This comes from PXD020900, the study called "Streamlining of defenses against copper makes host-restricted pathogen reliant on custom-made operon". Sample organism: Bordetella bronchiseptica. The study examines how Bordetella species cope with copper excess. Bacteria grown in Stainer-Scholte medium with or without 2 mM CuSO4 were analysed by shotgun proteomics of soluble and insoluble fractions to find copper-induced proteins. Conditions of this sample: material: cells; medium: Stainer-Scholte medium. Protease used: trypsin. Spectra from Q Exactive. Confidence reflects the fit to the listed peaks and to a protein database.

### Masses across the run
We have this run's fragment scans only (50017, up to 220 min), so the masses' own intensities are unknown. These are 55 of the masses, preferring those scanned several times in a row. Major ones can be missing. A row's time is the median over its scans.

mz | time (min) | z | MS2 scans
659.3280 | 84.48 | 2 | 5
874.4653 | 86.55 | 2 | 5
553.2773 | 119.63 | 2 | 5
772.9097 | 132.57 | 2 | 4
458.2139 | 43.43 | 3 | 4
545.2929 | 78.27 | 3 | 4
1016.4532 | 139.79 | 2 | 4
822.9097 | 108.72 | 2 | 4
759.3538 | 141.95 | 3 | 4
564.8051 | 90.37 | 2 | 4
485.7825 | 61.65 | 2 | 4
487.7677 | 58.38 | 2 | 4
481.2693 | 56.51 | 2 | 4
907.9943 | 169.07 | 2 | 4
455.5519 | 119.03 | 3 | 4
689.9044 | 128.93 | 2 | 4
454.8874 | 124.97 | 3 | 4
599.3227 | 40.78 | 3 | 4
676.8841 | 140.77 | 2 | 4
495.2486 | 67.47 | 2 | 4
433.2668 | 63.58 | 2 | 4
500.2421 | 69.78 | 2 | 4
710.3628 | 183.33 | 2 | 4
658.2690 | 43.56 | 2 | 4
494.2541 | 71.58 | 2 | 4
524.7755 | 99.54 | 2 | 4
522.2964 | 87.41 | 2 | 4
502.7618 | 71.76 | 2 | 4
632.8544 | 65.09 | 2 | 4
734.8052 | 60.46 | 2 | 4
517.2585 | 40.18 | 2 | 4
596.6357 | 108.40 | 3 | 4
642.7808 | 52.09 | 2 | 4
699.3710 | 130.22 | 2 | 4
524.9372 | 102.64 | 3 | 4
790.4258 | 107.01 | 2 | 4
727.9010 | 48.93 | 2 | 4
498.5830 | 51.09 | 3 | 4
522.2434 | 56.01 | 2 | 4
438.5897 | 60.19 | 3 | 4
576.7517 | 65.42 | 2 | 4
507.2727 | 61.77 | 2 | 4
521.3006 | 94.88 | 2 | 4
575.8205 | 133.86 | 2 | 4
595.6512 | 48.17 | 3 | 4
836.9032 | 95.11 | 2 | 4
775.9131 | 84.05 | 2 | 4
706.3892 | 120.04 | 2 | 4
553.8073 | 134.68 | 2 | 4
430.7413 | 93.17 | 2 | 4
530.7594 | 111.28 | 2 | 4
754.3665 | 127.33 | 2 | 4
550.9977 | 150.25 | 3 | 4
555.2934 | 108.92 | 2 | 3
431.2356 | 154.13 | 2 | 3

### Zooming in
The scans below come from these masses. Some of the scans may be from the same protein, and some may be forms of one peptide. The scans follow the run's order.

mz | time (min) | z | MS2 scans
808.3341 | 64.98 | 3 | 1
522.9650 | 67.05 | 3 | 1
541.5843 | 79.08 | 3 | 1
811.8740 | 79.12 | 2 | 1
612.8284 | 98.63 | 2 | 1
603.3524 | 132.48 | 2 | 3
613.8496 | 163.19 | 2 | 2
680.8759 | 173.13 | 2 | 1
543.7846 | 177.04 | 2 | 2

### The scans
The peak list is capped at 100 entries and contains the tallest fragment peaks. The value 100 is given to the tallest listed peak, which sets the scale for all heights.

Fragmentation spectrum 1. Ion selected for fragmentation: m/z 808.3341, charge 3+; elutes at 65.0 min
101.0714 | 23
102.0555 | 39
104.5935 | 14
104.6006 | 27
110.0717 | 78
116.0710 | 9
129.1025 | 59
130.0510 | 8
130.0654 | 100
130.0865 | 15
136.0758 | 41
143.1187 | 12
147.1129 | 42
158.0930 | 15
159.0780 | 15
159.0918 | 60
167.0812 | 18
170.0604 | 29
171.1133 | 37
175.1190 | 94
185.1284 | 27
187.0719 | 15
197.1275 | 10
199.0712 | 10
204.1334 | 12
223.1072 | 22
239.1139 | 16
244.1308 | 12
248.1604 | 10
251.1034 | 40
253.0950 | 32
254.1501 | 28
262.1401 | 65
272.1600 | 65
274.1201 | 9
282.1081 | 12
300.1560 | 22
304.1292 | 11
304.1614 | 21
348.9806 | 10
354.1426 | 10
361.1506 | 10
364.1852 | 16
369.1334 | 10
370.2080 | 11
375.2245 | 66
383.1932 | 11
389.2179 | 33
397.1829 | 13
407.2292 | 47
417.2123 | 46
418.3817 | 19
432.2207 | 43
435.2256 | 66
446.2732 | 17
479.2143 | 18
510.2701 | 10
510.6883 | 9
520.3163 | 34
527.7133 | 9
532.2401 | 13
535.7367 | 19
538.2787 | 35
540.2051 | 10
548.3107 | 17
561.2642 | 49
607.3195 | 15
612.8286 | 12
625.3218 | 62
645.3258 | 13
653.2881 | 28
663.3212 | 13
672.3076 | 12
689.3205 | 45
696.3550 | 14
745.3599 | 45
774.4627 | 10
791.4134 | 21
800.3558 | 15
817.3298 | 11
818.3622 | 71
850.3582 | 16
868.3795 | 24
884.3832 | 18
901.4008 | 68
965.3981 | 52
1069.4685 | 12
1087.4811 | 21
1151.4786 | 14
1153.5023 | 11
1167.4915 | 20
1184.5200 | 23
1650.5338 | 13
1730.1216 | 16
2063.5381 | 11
Annotation: no assignments
Potential peptides: no reliable match

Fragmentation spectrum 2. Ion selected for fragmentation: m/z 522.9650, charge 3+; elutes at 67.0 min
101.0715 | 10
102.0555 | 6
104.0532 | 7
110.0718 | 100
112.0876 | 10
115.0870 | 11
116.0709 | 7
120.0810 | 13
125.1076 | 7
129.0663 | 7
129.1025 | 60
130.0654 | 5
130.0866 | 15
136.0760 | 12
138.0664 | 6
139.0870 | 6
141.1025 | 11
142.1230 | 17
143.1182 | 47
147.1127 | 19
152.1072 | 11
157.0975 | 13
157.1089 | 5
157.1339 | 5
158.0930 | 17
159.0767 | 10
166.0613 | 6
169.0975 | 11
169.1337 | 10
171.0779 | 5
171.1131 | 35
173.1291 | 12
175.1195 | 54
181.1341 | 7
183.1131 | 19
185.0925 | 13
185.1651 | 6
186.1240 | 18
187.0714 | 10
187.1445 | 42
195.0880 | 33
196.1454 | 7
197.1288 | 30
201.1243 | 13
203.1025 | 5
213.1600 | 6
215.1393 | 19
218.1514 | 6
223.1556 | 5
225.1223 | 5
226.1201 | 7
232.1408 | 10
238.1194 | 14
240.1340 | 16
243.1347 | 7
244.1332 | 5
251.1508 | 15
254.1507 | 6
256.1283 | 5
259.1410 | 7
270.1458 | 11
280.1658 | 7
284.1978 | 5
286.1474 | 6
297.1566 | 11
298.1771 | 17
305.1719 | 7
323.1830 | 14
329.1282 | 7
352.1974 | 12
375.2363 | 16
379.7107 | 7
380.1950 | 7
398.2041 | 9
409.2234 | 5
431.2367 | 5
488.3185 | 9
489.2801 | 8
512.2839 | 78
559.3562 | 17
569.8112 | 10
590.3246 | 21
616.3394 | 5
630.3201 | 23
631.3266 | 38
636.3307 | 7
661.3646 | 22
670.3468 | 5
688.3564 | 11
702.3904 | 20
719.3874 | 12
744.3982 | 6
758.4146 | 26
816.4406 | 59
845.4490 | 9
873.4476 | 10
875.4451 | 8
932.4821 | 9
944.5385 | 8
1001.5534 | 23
Annotation:
175.12	y1 +R
375.24	y3 +VT
488.32	y4 +I
559.36	y5 +A
719.39	y6 +C(cam)
816.44	y7 +P
944.54	y8 +K
1001.55	y9 +G
569.81	y10^2 +H
215.14	b2 +LT
157.11	y1-H2O
158.09	y1-NH3
259.14	y2-NH3
197.13	b2-H2O
298.18	b3-H2O
187.14	a2
284.20	int. AIV
323.18	int. HGK
329.13	int. PC(cam)A
352.20	int. TLH
110.07	immonium H
112.09	immonium R-NH3
Potential peptides:
  LTTLHGKPC(cam)AIVTR, near certain
From: Homoserine kinase (thrB, A0ABR4RD62)

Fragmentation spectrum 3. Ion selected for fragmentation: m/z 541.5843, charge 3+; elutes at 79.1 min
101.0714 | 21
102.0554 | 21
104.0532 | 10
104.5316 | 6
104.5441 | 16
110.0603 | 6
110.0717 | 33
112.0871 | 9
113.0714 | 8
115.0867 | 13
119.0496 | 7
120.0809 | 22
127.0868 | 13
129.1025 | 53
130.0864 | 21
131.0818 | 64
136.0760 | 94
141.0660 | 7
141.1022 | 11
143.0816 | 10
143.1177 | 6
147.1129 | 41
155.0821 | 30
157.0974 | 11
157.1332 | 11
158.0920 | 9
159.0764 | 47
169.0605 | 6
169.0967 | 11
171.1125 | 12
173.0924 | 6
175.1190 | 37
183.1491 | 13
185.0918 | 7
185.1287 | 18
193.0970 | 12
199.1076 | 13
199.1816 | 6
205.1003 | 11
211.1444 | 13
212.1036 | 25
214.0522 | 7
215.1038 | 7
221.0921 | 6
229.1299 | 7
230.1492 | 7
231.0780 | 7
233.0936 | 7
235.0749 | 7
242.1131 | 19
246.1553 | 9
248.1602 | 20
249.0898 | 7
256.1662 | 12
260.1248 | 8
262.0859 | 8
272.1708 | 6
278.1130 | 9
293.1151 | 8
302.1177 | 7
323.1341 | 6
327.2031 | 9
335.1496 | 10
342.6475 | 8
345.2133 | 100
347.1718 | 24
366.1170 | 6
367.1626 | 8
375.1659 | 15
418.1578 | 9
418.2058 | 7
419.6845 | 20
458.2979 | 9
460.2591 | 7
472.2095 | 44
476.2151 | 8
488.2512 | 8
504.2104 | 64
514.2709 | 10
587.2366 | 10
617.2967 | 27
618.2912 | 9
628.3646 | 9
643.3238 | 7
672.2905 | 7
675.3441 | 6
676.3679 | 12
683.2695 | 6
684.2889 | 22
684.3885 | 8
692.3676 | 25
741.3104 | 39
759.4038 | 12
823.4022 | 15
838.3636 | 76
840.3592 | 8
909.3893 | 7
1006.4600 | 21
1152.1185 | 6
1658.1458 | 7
Annotation:
175.12	y1 +R
335.15	y2 +C(cam)
472.21	y3 +H
587.24	y4 +D
684.29	y5 +P
342.65	y5^2
741.31	y6 +G
838.36	y7 +P
419.68	y7^2
1006.46	y9 +PA
211.14	b2 +LP
488.25	b5 +GGY
617.30	b6 +E
158.09	y1-NH3
183.15	a2
460.26	a5
212.10	int. PGG
278.11	int. GGY
367.16	int. PGPD
375.17	int. PGGY
504.21	int. PGGYE
102.06	immonium E
110.07	immonium H
112.09	immonium R-NH3
136.08	immonium Y
Potential peptides:
  LPGGYEPAPGPDHC(cam)R, near certain
From: Homoserine kinase (thrB, A0ABR4RD62)
Likely also present: SATM(ox)SMIPTK, charge 2, m/z 541.76; its peaks: y1 147.11, b2 159.08, y2 248.16, b3 260.12, y3 345.21, y4 458.30, y6 676.37, y7 823.40

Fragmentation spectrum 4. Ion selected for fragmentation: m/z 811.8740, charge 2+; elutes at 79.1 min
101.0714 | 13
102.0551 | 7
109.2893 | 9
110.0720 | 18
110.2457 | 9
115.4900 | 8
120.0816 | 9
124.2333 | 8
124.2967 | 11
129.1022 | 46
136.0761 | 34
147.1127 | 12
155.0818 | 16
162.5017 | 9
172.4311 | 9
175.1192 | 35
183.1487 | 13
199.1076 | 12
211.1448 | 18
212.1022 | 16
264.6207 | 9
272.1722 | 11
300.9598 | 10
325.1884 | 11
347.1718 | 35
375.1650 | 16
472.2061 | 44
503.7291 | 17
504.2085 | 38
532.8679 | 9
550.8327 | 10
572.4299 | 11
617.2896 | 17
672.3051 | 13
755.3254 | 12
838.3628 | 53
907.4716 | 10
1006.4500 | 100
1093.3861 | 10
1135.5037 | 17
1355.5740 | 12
Same neutral mass as scan 3, in a different charge state and at about the same time. Shared peaks include that scan's b2, b6, y1, y3, y7 and y9.
Annotation:
175.12	y1 +R
472.21	y3 +HC(cam)
838.36	y7
1006.45	y9 +PA
503.73	y9^2
1135.50	y10 +E
1355.57	y12 +GY
755.33	y14^2 +PG
211.14	b2 +LP
325.19	b4 +GG
617.29	b6 +YE
183.15	a2
155.08	int. PG
212.10	int. PGG
375.17	int. PGGY
504.21	int. PGGYE
102.06	immonium E
110.07	immonium H
136.08	immonium Y
Potential peptides:
  LPGGYEPAPGPDHC(cam)R, near certain
From: Homoserine kinase (thrB, A0ABR4RD62)

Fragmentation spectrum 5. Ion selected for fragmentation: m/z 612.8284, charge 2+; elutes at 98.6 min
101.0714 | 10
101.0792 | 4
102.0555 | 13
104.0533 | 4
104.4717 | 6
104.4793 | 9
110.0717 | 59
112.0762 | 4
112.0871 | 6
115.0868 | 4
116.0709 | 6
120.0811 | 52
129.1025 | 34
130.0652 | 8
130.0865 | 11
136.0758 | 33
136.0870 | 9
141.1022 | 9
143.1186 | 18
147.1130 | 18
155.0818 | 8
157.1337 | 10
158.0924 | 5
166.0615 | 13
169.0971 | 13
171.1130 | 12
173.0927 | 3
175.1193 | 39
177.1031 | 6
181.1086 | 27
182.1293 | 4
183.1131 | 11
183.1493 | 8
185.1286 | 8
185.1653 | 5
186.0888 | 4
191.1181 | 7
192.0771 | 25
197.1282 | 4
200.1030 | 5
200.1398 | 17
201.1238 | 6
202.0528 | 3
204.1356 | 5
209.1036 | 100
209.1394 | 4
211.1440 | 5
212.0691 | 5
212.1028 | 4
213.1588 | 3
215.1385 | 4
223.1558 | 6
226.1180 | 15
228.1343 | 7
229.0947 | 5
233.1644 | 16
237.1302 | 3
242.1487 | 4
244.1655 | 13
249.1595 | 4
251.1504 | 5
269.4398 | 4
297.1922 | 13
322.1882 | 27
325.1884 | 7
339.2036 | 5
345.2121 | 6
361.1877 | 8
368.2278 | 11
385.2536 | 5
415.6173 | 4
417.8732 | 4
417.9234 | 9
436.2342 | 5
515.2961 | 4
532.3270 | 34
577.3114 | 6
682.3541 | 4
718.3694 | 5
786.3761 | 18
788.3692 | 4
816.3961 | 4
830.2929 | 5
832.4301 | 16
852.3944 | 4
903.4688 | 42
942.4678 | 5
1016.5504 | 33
Annotation:
175.12	y1 +R
385.25	y3 +PL
532.33	y4 +F
832.43	y7 +GQD
903.47	y8 +A
1016.55	y9 +L
577.31	y10^2 +H
209.10	b2 +AH
322.19	b3 +L
158.09	y1-NH3
368.23	y3-NH3
515.30	y4-NH3
181.11	a2
157.13	int. LA-CO
183.15	int. PL-CO
185.13	int. LA
186.09	int. GQ
211.14	int. PL
223.16	int. HL-CO
242.15	int. LAG
251.15	int. HL
101.07	immonium Q
110.07	immonium H
112.09	immonium R-NH3
120.08	immonium F
Potential peptides:
  AHLAGQDFPLR, near certain
From: Homoserine kinase (thrB, A0ABR4RD62)

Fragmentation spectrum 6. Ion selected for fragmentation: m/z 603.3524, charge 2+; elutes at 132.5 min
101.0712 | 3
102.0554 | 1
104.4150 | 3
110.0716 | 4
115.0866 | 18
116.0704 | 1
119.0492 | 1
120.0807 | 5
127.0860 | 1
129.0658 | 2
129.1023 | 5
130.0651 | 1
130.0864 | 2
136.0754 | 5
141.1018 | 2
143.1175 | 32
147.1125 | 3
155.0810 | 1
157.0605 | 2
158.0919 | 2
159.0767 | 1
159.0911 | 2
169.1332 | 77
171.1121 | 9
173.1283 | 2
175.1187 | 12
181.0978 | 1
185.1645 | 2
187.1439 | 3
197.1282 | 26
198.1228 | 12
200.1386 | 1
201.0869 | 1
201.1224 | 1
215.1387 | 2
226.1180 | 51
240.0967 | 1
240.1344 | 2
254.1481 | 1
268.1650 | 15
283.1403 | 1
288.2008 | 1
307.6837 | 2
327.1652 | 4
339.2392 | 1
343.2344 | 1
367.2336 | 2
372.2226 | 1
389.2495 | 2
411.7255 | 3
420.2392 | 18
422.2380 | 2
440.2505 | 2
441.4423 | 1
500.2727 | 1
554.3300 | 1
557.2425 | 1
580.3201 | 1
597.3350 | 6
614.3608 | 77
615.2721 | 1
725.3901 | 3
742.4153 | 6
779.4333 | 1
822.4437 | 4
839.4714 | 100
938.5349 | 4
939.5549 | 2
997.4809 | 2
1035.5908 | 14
Annotation:
175.12	y1 +R
288.20	y2 +L
389.25	y3 +T
614.36	y5 +PQ
307.68	y5^2
742.42	y6 +Q
839.47	y7 +P
420.24	y7^2
938.53	y8 +V
1035.59	y9 +P
171.11	b2 +GI
268.17	b3 +P
367.23	b4 +V
158.09	y1-NH3
372.22	y3-NH3
597.34	y5-NH3
725.39	y6-NH3
822.44	y7-NH3
411.73	y7-NH3^2
143.12	a2
339.24	a4
169.13	int. PV-CO
187.14	int. TL-CO
197.13	int. PV
198.12	int. PQ-CO
215.14	int. TL
226.12	int. PQ
327.17	int. PQT
422.24	int. PVPQ
440.25	int. PQTL
101.07	immonium Q
Potential peptides:
  GIPVPQPQTLR, near certain
From: Homoserine kinase (thrB, A0ABR4RD62)

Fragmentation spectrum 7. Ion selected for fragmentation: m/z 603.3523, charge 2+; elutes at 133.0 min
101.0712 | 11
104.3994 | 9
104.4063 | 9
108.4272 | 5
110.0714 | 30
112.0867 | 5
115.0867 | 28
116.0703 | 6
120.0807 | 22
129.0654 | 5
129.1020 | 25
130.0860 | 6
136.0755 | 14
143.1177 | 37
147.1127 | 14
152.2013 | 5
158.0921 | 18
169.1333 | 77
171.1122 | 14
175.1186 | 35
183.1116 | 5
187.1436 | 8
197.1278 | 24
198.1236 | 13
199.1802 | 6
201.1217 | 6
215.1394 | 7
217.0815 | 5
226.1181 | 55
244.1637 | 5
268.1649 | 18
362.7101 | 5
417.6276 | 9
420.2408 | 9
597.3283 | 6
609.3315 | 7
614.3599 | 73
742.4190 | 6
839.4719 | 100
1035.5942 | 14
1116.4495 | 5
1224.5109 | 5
The same precursor as scan 6. The peaks in common include scan 6's b2, b3, y1, y5, y6, y7, y7^2 and y9.
Annotation:
175.12	y1 +R
614.36	y5
742.42	y6 +Q
839.47	y7 +P
420.24	y7^2
1035.59	y9 +PV
171.11	b2 +GI
268.16	b3 +P
158.09	y1-NH3
597.33	y5-NH3
362.71	y6-H2O^2
143.12	a2
169.13	int. PV-CO
187.14	int. TL-CO
197.13	int. PV
198.12	int. PQ-CO
215.14	int. TL
226.12	int. PQ
101.07	immonium Q
112.09	immonium R-NH3
Potential peptides:
  GIPVPQPQTLR, near certain
From: Homoserine kinase (thrB, A0ABR4RD62)

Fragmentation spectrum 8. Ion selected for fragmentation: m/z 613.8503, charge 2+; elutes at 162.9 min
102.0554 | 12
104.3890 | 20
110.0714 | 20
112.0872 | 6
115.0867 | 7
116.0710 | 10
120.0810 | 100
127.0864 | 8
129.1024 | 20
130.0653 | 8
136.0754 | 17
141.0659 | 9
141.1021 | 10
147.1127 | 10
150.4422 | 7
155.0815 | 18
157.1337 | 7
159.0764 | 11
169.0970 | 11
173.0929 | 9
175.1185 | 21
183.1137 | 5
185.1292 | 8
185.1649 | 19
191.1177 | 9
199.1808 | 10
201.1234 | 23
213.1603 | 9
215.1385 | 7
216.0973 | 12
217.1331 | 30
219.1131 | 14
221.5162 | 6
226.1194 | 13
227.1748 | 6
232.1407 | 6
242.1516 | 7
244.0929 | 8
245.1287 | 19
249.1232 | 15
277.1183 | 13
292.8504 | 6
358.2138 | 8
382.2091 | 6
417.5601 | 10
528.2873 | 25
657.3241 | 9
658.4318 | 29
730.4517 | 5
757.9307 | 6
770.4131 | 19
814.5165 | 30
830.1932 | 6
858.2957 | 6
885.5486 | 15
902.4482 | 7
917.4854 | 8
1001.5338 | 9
Annotation:
175.12	y1 +R
528.29	y5
657.32	y6 +E
770.41	y7 +L
917.49	y8 +F
213.16	b2 +VL
185.16	a2
358.21	int. LPF
102.06	immonium E
112.09	immonium R-NH3
120.08	immonium F
Potential peptides:
  VLPFLEPGQAR, near certain
From: Homoserine kinase (thrB, A0ABR4RD62)

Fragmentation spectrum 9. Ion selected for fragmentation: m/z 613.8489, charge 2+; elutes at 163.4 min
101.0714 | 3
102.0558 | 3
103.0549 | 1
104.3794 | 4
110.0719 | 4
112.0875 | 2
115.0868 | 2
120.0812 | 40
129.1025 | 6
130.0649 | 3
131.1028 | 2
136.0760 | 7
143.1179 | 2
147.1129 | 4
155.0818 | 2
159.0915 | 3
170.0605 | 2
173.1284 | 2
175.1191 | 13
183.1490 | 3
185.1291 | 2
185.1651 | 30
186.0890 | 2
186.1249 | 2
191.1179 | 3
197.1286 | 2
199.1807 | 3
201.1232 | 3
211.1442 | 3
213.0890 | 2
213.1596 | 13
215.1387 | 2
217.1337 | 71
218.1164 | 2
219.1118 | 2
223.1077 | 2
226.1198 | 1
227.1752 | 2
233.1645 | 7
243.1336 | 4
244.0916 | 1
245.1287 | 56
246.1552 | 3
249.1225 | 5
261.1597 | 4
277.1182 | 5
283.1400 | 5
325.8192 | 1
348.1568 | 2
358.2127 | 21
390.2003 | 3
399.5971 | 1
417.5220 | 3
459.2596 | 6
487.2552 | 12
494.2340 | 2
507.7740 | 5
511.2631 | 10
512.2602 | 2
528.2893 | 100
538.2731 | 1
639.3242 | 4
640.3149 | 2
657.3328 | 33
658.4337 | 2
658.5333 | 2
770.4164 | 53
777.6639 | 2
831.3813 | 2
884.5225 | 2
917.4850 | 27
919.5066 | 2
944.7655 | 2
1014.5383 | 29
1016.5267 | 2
Same precursor as scan 8. Shared peaks include that scan's b2, y1, y5, y6, y7 and y8.
Annotation:
175.12	y1 +R
246.16	y2 +A
528.29	y5 +PGQ
657.33	y6 +E
770.42	y7 +L
917.49	y8 +F
1014.54	y9 +P
507.77	y9^2
213.16	b2 +VL
511.26	y5-NH3
639.32	y6-H2O
185.17	a2
155.08	int. PG
183.15	int. LP-CO
186.09	int. GQ
211.14	int. LP
215.14	int. LE-CO
217.13	int. PF-CO
233.16	int. FL-CO
243.13	int. LE
245.13	int. PF
261.16	int. FL
283.14	int. PGQ
358.21	int. LPF
390.20	int. FLE
487.26	int. PFLE
101.07	immonium Q
102.06	immonium E
112.09	immonium R-NH3
120.08	immonium F
Potential peptides:
  VLPFLEPGQAR, near certain
From: Homoserine kinase (thrB, A0ABR4RD62)

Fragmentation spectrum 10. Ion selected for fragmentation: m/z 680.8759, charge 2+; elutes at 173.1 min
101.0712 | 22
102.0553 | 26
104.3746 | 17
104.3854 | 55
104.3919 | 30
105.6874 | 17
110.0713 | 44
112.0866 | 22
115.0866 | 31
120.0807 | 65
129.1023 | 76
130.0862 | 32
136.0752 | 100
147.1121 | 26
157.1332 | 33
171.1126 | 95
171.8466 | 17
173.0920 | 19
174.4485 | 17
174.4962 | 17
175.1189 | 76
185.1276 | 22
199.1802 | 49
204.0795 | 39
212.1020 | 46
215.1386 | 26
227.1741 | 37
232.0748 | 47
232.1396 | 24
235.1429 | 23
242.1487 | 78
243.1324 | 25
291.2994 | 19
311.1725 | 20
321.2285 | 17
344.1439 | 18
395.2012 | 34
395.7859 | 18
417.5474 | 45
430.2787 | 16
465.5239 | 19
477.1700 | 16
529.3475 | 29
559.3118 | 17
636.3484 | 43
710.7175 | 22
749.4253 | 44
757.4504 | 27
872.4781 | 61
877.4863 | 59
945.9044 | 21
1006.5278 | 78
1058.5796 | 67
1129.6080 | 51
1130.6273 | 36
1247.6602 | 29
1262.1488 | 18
Annotation:
175.12	y1 +R
232.14	y2 +G
395.20	y3 +Y
636.35	y5 +QI
749.43	y6 +L
877.49	y7 +Q
1006.53	y8 +E
1247.66	y11 +GAL
171.11	b2 +IG
242.15	b3 +A
1129.61	b10
101.07	immonium Q
102.06	immonium E
112.09	immonium R-NH3
136.08	immonium Y
Potential peptides:
  IGALEQLQIYGR, very likely
From: Flagellar biosynthesis protein FlhF (flhF, A0ABR4RE65)
Likely also present: AC(cam)ASVDEVVAALR, charge 2, m/z 680.85; its peaks: b2 232.07, y4 430.28, y5 529.35, y7 757.45, y8 872.48, y10 1058.58

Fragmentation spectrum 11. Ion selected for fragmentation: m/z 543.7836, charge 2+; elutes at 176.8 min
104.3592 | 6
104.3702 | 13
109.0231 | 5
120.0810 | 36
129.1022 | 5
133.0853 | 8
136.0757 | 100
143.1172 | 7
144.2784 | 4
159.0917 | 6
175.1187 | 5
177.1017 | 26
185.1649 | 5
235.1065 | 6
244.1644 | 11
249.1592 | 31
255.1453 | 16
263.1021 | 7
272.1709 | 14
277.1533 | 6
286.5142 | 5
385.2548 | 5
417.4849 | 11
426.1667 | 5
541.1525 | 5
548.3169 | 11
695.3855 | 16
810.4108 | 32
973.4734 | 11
Annotation:
175.12	y1 +R
272.17	y2 +P
385.25	y3 +L
548.32	y4 +Y
695.39	y5 +F
810.41	y6 +D
973.47	y7 +Y
277.15	b2 +LY
255.15	y2-NH3
249.16	a2
235.11	int. DF-CO
263.10	int. DF
426.17	int. YDF
120.08	immonium F
136.08	immonium Y
Potential peptides:
  LYDFYLPR, near certain
From: Homoserine kinase (thrB, A0ABR4RD62)

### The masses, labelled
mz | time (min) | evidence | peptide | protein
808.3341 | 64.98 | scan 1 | not assigned | -
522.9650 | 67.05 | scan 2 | LTTLHGKPC(cam)AIVTR | thrB
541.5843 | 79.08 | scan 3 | LPGGYEPAPGPDHC(cam)R | thrB
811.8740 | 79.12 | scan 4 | LPGGYEPAPGPDHC(cam)R | thrB
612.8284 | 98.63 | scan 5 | AHLAGQDFPLR | thrB
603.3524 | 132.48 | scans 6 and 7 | GIPVPQPQTLR | thrB
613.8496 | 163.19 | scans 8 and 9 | VLPFLEPGQAR | thrB
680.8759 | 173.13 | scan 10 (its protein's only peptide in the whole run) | IGALEQLQIYGR | flhF (rests on one peptide)
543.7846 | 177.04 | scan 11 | LYDFYLPR | thrB

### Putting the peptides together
- Scans 2, 3, 4, 5, 6, 7, 8, 9 and 11: 6 peptides of Homoserine kinase (thrB, A0ABR4RD62). These scans cover residues 75-85, 90-118, 127-137, 154-164 and 286-293 of its 328 residues.